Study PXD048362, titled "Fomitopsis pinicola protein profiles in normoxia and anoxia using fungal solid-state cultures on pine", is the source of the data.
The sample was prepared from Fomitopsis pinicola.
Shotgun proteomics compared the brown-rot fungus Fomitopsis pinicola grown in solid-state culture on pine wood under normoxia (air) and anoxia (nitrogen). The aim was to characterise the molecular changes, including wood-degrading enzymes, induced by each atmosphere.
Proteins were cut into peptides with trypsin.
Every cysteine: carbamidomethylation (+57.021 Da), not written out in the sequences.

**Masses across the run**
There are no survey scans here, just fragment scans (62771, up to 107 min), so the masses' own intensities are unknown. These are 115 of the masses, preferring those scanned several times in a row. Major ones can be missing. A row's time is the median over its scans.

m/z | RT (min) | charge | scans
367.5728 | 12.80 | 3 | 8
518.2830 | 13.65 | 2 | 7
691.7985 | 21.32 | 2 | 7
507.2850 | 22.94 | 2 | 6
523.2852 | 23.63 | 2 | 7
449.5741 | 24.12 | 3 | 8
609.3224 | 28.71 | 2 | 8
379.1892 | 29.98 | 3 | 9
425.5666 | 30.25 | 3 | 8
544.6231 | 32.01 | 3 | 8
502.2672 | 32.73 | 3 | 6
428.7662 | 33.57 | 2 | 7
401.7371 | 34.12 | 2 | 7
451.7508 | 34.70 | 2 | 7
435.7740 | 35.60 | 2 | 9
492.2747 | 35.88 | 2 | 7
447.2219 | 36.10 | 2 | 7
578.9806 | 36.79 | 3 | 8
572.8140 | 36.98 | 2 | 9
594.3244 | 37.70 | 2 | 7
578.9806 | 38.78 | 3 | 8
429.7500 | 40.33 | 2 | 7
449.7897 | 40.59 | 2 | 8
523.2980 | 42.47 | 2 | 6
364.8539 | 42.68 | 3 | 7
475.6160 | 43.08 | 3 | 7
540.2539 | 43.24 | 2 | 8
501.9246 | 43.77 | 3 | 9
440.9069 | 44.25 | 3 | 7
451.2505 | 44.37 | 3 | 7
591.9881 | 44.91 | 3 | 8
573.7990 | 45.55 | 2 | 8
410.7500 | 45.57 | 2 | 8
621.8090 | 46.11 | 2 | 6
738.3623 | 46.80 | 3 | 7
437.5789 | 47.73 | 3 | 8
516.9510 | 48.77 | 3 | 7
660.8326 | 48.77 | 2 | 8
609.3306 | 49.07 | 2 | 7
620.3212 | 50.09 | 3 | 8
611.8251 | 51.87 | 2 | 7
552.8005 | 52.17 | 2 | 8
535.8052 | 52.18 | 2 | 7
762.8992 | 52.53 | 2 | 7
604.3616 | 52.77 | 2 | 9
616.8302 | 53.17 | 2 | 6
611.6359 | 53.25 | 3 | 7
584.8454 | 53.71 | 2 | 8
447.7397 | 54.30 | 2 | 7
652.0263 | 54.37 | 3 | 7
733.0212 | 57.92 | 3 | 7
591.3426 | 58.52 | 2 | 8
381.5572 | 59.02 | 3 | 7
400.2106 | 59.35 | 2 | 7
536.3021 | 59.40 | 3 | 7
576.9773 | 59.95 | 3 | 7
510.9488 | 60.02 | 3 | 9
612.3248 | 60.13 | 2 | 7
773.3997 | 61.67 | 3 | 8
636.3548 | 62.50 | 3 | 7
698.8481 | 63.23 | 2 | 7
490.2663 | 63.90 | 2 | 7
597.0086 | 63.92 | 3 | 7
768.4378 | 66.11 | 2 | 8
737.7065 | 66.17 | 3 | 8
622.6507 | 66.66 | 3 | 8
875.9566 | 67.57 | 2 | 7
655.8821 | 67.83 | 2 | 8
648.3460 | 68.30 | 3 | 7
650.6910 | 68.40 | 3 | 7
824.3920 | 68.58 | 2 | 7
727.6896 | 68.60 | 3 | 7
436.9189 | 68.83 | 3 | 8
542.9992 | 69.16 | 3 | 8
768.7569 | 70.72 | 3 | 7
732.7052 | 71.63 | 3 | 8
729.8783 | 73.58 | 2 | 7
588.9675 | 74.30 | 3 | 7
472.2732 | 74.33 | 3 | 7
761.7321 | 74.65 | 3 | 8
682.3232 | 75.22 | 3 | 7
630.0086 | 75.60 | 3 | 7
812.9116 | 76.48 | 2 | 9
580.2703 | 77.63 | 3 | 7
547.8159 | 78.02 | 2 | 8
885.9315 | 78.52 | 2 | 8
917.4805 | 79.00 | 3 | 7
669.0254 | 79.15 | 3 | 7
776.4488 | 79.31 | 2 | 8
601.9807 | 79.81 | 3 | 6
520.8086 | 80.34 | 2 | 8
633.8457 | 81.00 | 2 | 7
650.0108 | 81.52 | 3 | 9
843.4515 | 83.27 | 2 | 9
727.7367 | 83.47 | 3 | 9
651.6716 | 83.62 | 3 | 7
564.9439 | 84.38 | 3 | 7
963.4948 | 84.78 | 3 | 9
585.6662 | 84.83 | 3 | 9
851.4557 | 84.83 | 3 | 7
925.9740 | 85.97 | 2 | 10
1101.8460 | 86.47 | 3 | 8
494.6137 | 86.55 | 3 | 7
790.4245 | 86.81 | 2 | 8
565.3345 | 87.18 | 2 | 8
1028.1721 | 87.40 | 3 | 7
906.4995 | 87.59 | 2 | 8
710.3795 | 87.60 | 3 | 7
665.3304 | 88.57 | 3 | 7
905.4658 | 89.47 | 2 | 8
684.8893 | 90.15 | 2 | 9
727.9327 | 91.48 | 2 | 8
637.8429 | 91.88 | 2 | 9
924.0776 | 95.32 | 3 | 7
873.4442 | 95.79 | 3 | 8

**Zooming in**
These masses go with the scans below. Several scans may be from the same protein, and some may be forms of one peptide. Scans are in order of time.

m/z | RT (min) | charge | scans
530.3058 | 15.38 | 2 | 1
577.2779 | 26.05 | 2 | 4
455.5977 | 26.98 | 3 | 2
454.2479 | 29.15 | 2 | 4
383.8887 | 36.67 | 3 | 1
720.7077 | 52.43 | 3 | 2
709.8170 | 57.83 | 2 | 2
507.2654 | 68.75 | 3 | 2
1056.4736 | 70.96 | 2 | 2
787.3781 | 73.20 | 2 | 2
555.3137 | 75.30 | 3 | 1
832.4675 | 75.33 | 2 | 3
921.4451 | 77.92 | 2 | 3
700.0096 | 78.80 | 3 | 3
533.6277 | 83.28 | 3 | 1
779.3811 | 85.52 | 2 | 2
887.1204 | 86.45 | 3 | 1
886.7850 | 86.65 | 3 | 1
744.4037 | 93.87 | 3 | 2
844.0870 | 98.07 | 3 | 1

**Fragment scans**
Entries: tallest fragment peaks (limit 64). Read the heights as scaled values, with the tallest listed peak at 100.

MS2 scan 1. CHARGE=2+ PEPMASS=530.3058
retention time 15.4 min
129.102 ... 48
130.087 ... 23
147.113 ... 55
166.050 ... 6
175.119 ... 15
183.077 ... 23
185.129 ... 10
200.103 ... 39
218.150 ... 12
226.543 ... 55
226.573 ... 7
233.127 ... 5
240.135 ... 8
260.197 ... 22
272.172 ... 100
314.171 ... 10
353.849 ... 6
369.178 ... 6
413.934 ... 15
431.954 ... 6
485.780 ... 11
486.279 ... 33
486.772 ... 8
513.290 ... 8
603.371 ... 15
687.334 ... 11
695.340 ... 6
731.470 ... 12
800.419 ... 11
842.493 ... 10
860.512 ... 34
Explained peaks: {"y1+": 147.11, "y2+": 260.20, "y5+": 603.37, "y6+": 731.47, "y7+": 860.51, "b2+": 200.10, "b6+": 687.33, "b7+": 800.42, "y1-H2O+": 129.10, "y1-NH3+": 130.09, "y7-H2O+": 842.49, "y8-H2O++": 485.78, "y8-NH3++": 486.28, "b2-NH3+": 183.08}
Peptide matches:
1. AQEKETLLK | 99%

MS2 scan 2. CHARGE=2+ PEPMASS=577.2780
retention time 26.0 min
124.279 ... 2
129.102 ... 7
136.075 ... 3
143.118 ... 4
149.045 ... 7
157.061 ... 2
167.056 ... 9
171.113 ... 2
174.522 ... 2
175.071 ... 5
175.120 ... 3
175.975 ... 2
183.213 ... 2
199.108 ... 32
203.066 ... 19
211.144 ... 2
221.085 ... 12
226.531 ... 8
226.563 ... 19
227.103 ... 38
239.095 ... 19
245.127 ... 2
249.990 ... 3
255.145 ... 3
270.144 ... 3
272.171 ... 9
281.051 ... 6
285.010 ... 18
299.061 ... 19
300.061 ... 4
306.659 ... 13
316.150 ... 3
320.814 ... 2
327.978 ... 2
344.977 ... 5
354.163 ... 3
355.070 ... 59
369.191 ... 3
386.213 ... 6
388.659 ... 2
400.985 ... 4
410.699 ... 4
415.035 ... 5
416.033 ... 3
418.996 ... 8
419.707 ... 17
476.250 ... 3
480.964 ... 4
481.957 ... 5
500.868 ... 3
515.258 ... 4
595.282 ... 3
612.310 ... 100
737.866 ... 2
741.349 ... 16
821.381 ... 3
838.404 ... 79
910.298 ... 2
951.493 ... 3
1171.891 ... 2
Explained peaks: {"y1+": 175.12, "y2+": 272.17, "y3+": 386.21, "y4+": 515.26, "y5+": 612.31, "y5++": 306.66, "y6+": 741.35, "y7+": 838.40, "y7++": 419.71, "y8+": 951.49, "y8++": 476.25, "b2+": 203.07, "b3+": 316.15, "y2-NH3+": 255.15, "y3-NH3+": 369.19, "y5-NH3+": 595.28, "y7-NH3+": 821.38, "y7-H2O++": 410.70, "a2+": 175.07, "int PE-CO": 199.11, "int LP": 211.14, "int PE": 227.10}
Peptide matches:
1. SDLPEPENPR | 99%

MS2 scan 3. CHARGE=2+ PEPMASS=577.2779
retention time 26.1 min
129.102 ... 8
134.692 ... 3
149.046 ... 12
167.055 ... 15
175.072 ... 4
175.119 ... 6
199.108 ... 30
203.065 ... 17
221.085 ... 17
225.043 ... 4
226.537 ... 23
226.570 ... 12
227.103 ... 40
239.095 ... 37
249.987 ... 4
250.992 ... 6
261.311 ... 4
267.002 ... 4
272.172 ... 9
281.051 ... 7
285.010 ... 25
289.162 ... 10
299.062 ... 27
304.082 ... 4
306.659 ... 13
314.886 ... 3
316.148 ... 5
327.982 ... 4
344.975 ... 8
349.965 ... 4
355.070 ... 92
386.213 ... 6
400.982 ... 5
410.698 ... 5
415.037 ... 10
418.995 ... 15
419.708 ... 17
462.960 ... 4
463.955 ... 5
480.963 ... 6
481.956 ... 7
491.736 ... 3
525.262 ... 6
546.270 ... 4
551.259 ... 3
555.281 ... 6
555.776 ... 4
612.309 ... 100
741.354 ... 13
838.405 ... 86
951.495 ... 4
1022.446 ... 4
The same precursor as scan 2 and at about the same time. Shared peaks include scan 2's y2+, y3+, y5+, y5++, y6+, y7+, y7++ and y8+.
Explained peaks: {"y1+": 175.12, "y2+": 272.17, "y3+": 386.21, "y5+": 612.31, "y5++": 306.66, "y6+": 741.35, "y7+": 838.41, "y7++": 419.71, "y8+": 951.50, "b2+": 203.07, "b3+": 316.15, "y7-H2O++": 410.70, "a2+": 175.07}
Peptide matches:
1. SDLPEPENPR | 99%

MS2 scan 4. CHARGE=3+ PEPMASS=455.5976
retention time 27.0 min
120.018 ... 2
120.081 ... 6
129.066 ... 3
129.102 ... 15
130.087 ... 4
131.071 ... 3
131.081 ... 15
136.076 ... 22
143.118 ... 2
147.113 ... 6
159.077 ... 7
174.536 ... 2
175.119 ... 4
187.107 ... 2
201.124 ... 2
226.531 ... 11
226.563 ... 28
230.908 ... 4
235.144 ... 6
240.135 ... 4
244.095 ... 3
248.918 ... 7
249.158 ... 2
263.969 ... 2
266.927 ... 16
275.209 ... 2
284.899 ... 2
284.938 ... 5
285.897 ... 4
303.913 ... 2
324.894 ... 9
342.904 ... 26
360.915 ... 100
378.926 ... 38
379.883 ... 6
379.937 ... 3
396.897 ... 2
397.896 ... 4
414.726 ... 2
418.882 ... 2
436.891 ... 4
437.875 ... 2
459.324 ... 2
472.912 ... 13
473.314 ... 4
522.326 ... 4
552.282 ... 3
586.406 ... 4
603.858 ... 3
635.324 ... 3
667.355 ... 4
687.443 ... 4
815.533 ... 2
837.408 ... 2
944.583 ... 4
Explained peaks: {"y1+": 147.11, "y2+": 275.21, "y4+": 459.32, "y6+": 687.44, "y7+": 815.53, "y8+": 944.58, "y9++": 522.33, "y10++": 603.86, "b2+": 159.08, "y1-H2O+": 129.10, "y1-NH3+": 130.09, "a2+": 131.08, "Imm-Y": 136.08}
Peptide matches:
1. SAYVEKLDALKK | 99%

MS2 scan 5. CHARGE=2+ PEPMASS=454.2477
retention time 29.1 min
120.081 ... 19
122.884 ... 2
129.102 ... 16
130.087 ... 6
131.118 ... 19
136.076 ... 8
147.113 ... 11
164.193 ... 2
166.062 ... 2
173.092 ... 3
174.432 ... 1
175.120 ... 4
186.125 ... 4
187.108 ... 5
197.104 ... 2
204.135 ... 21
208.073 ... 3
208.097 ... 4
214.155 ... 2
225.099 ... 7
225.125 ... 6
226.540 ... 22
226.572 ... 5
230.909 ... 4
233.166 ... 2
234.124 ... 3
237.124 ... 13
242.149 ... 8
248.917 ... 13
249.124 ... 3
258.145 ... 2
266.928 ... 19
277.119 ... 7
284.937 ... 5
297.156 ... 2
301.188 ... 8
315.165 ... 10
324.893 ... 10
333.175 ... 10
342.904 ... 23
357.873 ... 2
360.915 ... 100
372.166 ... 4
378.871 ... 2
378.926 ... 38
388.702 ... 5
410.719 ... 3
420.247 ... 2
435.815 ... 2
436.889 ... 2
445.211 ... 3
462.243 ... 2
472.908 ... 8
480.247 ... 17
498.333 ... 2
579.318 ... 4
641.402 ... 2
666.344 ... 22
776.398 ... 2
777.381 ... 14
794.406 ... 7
Explained peaks: {"y1+": 147.11, "y2+": 204.14, "y3+": 333.18, "y4+": 480.25, "y5+": 579.32, "y6+": 666.34, "y7+": 794.41, "b2+": 242.15, "y1-H2O+": 129.10, "y1-NH3+": 130.09, "y2-H2O+": 186.13, "y2-NH3+": 187.11, "y3-H2O+": 315.17, "y4-H2O+": 462.24, "y7-H2O+": 776.40, "y7-NH3+": 777.38, "y7-H2O++": 388.70, "b2-NH3+": 225.13, "a2+": 214.16, "a3+": 301.19, "Imm-F": 120.08}
Peptide matches:
1. IQSVFEGK | 99%

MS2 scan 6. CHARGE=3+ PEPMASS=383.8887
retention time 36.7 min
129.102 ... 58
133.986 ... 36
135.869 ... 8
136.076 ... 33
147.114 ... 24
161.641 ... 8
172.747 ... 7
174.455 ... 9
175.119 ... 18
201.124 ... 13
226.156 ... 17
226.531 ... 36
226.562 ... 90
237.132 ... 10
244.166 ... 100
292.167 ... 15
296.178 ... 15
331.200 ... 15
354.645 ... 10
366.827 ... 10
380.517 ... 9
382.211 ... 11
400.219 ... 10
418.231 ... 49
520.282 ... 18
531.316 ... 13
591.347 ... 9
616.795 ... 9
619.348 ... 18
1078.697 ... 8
Explained peaks: {"y1+": 147.11, "y2+": 244.17, "y3+": 331.20, "y4+": 418.23, "y5+": 531.32, "b2+": 292.17, "b4+": 520.28, "b5+": 619.35, "y1-H2O+": 129.10, "y2-H2O+": 226.16, "y4-H2O+": 400.22, "int LS": 201.12, "Imm-Y": 136.08}
Peptide matches:
1. YKIDVLSSPK | 99%

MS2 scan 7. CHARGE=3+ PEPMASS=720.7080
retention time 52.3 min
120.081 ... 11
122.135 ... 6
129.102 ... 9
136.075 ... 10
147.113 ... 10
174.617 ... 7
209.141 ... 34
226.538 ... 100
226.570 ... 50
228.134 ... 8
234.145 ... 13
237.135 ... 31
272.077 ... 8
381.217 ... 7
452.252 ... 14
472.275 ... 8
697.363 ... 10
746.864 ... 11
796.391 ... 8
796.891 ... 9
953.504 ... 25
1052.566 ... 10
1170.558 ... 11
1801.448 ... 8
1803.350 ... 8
Explained peaks: {"y1+": 147.11, "y2+": 234.15, "y3+": 381.22, "y4+": 452.25, "b2+": 237.14, "b6+": 697.36, "y1-H2O+": 129.10, "b15-H2O++": 746.86, "b16-H2O++": 796.39, "a2+": 209.14, "Imm-F": 120.08, "b16-H2O++ iso1": 796.89}
Peptide matches:
1. HVVFVDVGHSSTSASVVAFSK | 90%

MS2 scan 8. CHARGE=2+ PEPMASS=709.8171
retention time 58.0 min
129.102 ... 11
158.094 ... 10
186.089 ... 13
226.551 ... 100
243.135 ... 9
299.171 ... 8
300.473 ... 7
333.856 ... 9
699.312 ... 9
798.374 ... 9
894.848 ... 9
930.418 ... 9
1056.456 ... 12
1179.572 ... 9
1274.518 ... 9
Explained peaks: {"y5+": 699.31, "b2+": 186.09, "b3+": 299.17, "y6-CH4SO+": 798.37, "a2+": 158.09}
Peptide matches:
1. NALEEYVYDM[Oxidation]R | 90%

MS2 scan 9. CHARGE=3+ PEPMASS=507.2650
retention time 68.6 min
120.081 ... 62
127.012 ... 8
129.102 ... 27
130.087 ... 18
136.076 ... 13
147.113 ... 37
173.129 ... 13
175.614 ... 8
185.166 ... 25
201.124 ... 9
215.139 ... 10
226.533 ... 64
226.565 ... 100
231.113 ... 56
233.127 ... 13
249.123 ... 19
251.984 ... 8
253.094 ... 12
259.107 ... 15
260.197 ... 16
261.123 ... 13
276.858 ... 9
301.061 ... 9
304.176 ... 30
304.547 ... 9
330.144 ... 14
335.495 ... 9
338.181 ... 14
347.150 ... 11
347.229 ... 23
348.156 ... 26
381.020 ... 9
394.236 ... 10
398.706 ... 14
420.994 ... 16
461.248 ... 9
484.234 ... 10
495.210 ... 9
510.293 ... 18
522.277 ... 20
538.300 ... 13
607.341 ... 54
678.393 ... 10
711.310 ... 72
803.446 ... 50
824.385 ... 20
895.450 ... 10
Explained peaks: {"y1+": 147.11, "y2+": 260.20, "y3+": 347.23, "y4+": 510.29, "y5+": 607.34, "y5++": 304.18, "y9++": 522.28, "y1-H2O+": 129.10, "y1-NH3+": 130.09, "b2-H2O+": 259.11, "b6-H2O+": 711.31, "b7-H2O+": 824.39, "a2+": 249.12, "int SL-CO": 173.13, "int SL": 201.12, "int PY-CO": 233.13, "int HD": 253.09, "int PY": 261.12, "int PYS-H2O": 330.14, "int SLH": 338.18, "int PYS": 348.16, "Imm-F": 120.08, "Imm-Y": 136.08}
Peptide matches:
1. EFSLHDIAPYSIK | 99%

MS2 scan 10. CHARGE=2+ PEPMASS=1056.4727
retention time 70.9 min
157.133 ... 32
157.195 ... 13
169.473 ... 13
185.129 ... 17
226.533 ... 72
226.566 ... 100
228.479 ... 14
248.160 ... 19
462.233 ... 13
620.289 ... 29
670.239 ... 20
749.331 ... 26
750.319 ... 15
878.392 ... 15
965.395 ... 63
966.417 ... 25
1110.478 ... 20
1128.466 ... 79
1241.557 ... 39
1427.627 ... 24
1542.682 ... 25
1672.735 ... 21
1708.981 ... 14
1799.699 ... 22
Explained peaks: none made
Peptide matches: unknown

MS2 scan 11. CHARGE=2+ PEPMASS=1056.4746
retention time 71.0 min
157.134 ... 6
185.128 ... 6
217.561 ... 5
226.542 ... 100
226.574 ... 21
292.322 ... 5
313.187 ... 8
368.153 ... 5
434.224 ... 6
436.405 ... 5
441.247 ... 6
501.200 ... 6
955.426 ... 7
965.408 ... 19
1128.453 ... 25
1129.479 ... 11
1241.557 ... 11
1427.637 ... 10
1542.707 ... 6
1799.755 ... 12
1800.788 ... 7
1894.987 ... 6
Explained peaks: {"y4+": 434.22, "y9+": 965.41, "y10+": 1128.45, "y11+": 1241.56, "y12+": 1427.64, "y16+": 1799.76, "b2+": 185.13, "b3+": 313.19, "b5+": 441.25, "a2+": 157.13}
Peptide matches:
1. ALQGAEDWLYSED[Methyl]GEDATK | 15%
2. ALQGAEDWLYSE[Methyl]DGEDATK | 10%
3. ALQGAEDWLYSEDGE[Methyl]DATK | 10%
Positional isomers that this scan does not fully resolve.

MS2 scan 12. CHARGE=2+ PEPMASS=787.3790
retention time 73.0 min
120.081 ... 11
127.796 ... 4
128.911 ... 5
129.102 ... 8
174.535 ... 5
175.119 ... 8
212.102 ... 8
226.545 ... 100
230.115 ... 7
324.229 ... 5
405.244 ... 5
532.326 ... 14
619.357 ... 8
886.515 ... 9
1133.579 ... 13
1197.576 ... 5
Explained peaks: {"y1+": 175.12, "y4+": 532.33, "y5+": 619.36, "y10+": 1197.58, "b3+": 230.12, "y8-CH4SO+": 886.52, "y10-CH4SO+": 1133.58, "b3-H2O+": 212.10, "Imm-F": 120.08}
Peptide matches:
1. GATFSCAM[Oxidation]LSPIFR | 90%

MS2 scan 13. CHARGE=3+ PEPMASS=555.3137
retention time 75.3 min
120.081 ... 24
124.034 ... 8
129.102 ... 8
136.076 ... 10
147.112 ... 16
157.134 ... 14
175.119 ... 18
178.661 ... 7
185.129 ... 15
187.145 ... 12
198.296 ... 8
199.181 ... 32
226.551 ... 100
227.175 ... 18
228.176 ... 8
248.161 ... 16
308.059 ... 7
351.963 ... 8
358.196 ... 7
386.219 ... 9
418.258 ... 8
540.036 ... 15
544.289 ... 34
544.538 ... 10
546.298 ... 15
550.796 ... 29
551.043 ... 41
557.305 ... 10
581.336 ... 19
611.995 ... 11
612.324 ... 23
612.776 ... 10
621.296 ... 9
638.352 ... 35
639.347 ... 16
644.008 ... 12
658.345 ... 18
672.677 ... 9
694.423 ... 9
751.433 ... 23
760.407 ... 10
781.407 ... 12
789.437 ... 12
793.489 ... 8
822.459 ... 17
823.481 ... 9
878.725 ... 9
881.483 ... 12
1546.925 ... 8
Explained peaks: {"y1+": 147.11, "y2+": 248.16, "y5+": 581.34, "y6+": 638.35, "y7+": 751.43, "y8+": 822.46, "b2+": 227.18, "b6+": 658.35, "y1-H2O+": 129.10, "a2+": 199.18, "Imm-Y": 136.08}
Peptide matches:
1. LINDTTAIALGYGITK | 99%

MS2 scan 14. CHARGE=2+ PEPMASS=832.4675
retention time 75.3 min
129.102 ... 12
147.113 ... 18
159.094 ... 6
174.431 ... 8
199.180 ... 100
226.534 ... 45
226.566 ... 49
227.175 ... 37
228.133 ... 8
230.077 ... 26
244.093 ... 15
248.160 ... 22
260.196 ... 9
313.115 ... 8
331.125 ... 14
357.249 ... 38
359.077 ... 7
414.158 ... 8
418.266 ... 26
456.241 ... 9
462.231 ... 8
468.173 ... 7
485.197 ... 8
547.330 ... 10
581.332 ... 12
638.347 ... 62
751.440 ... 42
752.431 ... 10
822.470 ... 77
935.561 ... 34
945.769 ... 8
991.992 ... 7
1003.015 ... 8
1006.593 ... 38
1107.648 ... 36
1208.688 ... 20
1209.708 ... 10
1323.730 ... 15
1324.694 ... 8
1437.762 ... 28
The same neutral mass as scan 13, at another charge and at about the same time. Recurring here: that scan's b2+, y1+, y2+, y5+, y6+, y7+ and y8+.
Explained peaks: {"y1+": 147.11, "y2+": 248.16, "y4+": 418.27, "y5+": 581.33, "y6+": 638.35, "y7+": 751.44, "y8+": 822.47, "y9+": 935.56, "y10+": 1006.59, "y11+": 1107.65, "y12+": 1208.69, "y13+": 1323.73, "y14+": 1437.76, "b2+": 227.18, "b4+": 456.24, "y1-H2O+": 129.10, "a2+": 199.18, "int IN": 228.13, "int ND": 230.08, "int NDT-H2O": 313.12, "int NDT": 331.13}
Peptide matches:
1. LINDTTAIALGYGITK | 99%

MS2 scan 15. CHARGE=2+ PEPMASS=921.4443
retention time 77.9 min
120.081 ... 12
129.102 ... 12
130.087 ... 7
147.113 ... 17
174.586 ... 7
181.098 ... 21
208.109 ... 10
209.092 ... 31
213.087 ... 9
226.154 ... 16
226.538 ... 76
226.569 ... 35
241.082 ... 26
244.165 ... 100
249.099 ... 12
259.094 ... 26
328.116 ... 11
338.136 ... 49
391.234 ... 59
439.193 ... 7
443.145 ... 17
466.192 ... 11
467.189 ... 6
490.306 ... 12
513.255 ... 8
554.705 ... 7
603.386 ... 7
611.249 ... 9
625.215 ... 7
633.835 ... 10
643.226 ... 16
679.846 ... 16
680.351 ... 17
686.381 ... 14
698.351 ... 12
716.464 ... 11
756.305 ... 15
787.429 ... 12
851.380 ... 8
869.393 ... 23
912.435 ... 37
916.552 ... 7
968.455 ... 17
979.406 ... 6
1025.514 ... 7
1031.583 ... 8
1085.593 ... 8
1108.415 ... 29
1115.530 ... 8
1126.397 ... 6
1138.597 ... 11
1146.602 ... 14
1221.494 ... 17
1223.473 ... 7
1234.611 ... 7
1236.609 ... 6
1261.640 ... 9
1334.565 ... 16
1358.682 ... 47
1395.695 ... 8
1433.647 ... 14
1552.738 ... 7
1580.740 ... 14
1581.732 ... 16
Explained peaks: {"y1+": 147.11, "y2+": 244.17, "y3+": 391.23, "y4+": 490.31, "y5+": 603.39, "y6+": 716.46, "y8+": 916.55, "y9+": 1031.58, "y10+": 1146.60, "y11+": 1261.64, "y12+": 1358.68, "y12++": 679.85, "y1-H2O+": 129.10, "y1-NH3+": 130.09, "y2-H2O+": 226.15, "b2-H2O+": 208.11, "b2-NH3+": 209.09, "b3-NH3+": 338.14, "b4-H2O+": 466.19, "b10-H2O+": 1108.42, "b11-H2O+": 1221.49, "b12-H2O+": 1334.57, "b13-H2O+": 1433.65, "p-H2O++": 912.44, "int PD": 213.09, "int EE-H2O": 241.08, "int EE": 259.09, "int PDD": 328.12, "int PDDD": 443.15, "int PDDDAE": 643.23, "Imm-F": 120.08, "y12++ iso1": 680.35}
Peptide matches:
1. QPEEPDDDAELLVFPK | 99%

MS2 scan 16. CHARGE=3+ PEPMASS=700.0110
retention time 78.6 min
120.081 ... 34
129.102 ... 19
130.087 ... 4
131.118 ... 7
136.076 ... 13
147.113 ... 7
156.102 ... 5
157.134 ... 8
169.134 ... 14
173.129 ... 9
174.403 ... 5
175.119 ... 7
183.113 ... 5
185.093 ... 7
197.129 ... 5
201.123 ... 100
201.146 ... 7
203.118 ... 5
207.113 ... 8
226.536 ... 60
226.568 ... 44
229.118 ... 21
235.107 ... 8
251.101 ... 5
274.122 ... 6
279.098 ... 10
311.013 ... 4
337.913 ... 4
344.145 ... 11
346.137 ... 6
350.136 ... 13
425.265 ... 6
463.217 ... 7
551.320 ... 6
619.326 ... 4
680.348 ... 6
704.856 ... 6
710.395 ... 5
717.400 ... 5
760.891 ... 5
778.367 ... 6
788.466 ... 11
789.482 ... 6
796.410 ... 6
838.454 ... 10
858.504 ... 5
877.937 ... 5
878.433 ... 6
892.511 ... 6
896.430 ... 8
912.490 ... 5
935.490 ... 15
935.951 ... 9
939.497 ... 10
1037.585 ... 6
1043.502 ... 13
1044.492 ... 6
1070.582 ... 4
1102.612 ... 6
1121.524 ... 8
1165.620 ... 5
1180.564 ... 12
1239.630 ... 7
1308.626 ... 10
Explained peaks: {"y1+": 147.11, "y4+": 551.32, "y7+": 896.43, "y8+": 1043.50, "y9+": 1180.56, "y10+": 1308.63, "y12++": 760.89, "y13++": 796.41, "y14++": 877.94, "b2+": 229.12, "b3+": 344.15, "y1-H2O+": 129.10, "y1-NH3+": 130.09, "y7-H2O+": 878.43, "a2+": 201.12, "int DYA": 350.14, "int IDYA": 463.22, "Imm-F": 120.08, "Imm-Y": 136.08}
Peptide matches:
1. DIDYALVQHFSEEFKEK | 99%

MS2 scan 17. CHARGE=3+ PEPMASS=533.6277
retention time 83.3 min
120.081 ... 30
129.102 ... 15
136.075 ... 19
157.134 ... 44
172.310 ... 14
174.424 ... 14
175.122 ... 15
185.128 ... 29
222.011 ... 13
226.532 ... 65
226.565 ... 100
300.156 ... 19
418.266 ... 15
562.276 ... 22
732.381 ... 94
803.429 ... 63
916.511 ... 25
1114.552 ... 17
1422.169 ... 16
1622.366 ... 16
Explained peaks: {"y1+": 175.12, "y4+": 562.28, "y6+": 732.38, "y7+": 803.43, "y8+": 916.51, "b2+": 185.13, "a2+": 157.13, "int LDA": 300.16}
Peptide matches:
1. ALLDAAQIAGLNCLR | 90%

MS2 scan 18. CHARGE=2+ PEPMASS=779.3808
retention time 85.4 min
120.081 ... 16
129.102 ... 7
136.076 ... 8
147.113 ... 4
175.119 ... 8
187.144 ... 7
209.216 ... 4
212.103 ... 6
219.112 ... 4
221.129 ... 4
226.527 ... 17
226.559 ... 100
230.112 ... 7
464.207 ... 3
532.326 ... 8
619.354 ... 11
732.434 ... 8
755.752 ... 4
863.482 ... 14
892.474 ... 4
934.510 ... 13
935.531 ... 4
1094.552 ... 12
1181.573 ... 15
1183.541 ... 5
Relative to scan 12, this peptide measures about 16.00 Da lighter. Recurring here: scan 12's b3+, y1+, y4+ and y5+. Shifted by that mass: scan 12's y10+ to 1181.57.
Explained peaks: {"y1+": 175.12, "y4+": 532.33, "y5+": 619.35, "y6+": 732.43, "y7+": 863.48, "y8+": 934.51, "y9+": 1094.55, "y10+": 1181.57, "b3+": 230.11, "b5+": 464.21, "b3-H2O+": 212.10, "Imm-F": 120.08}
Peptide matches:
1. GATFSCAMLSPIFR | 99%

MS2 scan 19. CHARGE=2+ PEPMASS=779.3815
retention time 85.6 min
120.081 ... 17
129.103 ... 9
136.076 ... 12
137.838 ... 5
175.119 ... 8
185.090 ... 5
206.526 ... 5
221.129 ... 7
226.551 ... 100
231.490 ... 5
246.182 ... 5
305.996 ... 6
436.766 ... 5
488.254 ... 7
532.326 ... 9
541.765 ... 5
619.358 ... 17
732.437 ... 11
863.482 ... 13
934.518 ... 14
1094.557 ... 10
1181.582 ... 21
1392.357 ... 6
Same precursor as scan 18 and at about the same time. Recurring here: that scan's y1+, y4+, y5+, y6+, y7+, y8+, y9+ and y10+.
Explained peaks: {"y1+": 175.12, "y4+": 532.33, "y5+": 619.36, "y6+": 732.44, "y7+": 863.48, "y8+": 934.52, "y9+": 1094.56, "y10+": 1181.58, "Imm-F": 120.08}
Peptide matches:
1. GATFSCAMLSPIFR | 99%

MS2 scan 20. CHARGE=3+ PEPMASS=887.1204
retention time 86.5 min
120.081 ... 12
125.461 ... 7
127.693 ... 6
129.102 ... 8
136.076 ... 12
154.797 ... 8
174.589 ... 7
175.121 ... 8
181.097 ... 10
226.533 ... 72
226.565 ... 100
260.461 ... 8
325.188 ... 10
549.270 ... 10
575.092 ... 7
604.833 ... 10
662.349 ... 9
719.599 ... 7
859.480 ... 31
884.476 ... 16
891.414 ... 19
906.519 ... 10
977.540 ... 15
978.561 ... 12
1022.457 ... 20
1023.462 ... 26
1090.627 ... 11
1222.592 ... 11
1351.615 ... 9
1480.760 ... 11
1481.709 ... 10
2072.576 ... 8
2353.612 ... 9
Explained peaks: {"y1+": 175.12, "y5+": 549.27, "y6+": 662.35, "y8+": 891.41, "y9+": 1022.46, "y11+": 1222.59, "y12+": 1351.62, "b9+": 884.48, "b12++": 604.83, "int PLN": 325.19, "y9+ iso1": 1023.46}
Peptide matches:
1. KVLSANAEAPLNVESIMNDIDATSR isolated at M+1 | 90%

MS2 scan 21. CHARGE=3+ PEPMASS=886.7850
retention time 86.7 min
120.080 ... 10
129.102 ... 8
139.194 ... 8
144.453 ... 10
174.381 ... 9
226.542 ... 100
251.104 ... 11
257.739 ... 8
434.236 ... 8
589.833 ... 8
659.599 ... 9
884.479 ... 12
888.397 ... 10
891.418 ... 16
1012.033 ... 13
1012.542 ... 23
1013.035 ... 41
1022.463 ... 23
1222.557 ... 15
Explained peaks: {"y4+": 434.24, "y8+": 891.42, "y9+": 1022.46, "y11+": 1222.56, "b9+": 884.48}
Peptide matches:
1. KVLSANAEAPLNVESIMNDIDATSR | 60%

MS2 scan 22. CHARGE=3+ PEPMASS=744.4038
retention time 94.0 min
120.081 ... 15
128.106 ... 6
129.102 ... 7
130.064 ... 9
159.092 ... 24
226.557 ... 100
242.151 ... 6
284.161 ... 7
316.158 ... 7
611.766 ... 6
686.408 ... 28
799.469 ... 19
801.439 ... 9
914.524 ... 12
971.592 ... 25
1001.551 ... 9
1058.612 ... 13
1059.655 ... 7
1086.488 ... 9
Explained peaks: {"y6+": 686.41, "y7+": 801.44, "y8+": 914.52, "y9+": 1001.55, "b7+": 799.47, "y1-H2O+": 129.10, "Imm-F": 120.08, "Imm-W": 159.09}
Peptide matches:
1. KVDIPFVWGSTSLDPSILEK | 90%

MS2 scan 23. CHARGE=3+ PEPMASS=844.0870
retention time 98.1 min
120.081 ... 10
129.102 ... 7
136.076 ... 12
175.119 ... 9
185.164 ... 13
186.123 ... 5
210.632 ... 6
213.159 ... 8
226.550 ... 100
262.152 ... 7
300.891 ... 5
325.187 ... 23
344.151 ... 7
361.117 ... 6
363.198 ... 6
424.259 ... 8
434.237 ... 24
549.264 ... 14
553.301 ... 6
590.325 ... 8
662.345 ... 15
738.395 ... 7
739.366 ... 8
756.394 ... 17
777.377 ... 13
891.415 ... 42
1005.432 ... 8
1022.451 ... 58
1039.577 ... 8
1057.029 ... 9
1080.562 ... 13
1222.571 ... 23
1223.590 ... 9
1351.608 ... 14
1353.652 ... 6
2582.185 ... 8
Explained peaks: {"y1+": 175.12, "y2+": 262.15, "y3+": 363.20, "y4+": 434.24, "y5+": 549.26, "y6+": 662.35, "y7+": 777.38, "y8+": 891.42, "y9+": 1022.45, "y11+": 1222.57, "y12+": 1351.61, "b2+": 213.16, "b8+": 756.39, "b11+": 1080.56, "y9-NH3+": 1005.43, "b8-NH3+": 739.37, "a2+": 185.16, "int PLN": 325.19, "int MND": 361.12, "int PLNVE": 553.30}
Peptide matches:
1. VLSANAEAPLNVESIMNDIDATSR | 99%

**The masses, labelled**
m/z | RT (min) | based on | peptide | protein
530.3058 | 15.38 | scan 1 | AQEKETLLK | Heat shock protein 70 (S8DVH0)
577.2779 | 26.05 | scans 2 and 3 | SDLPEPENPR | Heat shock protein 70 (S8DVH0)
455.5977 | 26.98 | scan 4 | SAYVEKLDALKK | Heat shock protein 70 (S8DVH0)
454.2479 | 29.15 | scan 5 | IQSVFEGK | Heat shock protein 70 (S8DVH0)
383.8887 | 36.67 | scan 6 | YKIDVLSSPK | Heat shock protein 70 (S8DVH0)
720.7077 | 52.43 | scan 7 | HVVFVDVGHSSTSASVVAFSK | Heat shock protein 70 (S8DVH0)
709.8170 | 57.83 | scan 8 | NALEEYVYDM[Oxidation]R | Heat shock protein 70 (S8DVH0)
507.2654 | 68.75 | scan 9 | EFSLHDIAPYSIK | Heat shock protein 70 (S8DVH0)
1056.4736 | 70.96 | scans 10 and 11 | ALQGAEDWLYSED[Methyl]GEDATK (only a guess) | Heat shock protein 70 (S8DVH0), if the peptide is right
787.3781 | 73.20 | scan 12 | GATFSCAM[Oxidation]LSPIFR | Heat shock protein 70 (S8DVH0)
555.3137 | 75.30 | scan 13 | LINDTTAIALGYGITK | Heat shock protein 70 (S8DVH0)
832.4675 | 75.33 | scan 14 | LINDTTAIALGYGITK | Heat shock protein 70 (S8DVH0)
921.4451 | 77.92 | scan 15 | QPEEPDDDAELLVFPK | Heat shock protein 70 (S8DVH0)
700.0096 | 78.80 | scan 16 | DIDYALVQHFSEEFKEK | Heat shock protein 70 (S8DVH0)
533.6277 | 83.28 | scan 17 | ALLDAAQIAGLNCLR | Heat shock protein 70 (S8DVH0)
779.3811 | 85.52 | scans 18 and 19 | GATFSCAMLSPIFR | Heat shock protein 70 (S8DVH0)
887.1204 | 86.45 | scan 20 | KVLSANAEAPLNVESIMNDIDATSR isolated at M+1 | Heat shock protein 70 (S8DVH0)
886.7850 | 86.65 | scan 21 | KVLSANAEAPLNVESIMNDIDATSR (uncertain) | Heat shock protein 70 (S8DVH0), if the peptide is right
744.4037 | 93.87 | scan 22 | KVDIPFVWGSTSLDPSILEK | Heat shock protein 70 (S8DVH0)
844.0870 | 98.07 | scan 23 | VLSANAEAPLNVESIMNDIDATSR | Heat shock protein 70 (S8DVH0)

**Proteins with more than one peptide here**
- Scans 1, 2, 3, 4, 5, 6, 7, 8, 9, 12, 13, 14, 15, 16, 17, 18, 19, 20, 22 and 23: 16 peptides of Heat shock protein 70 (FOMPIDRAFT_1025113, S8DVH0, Fomitopsis schrenkii). These scans cover residues 155-216, 234-260, 274-298, 352-359, 374-387, 390-402, 408-423, 528-547, 570-580, 593-601 and 621-632 of its 782 residues. Scans 11 and 21 may belong here too.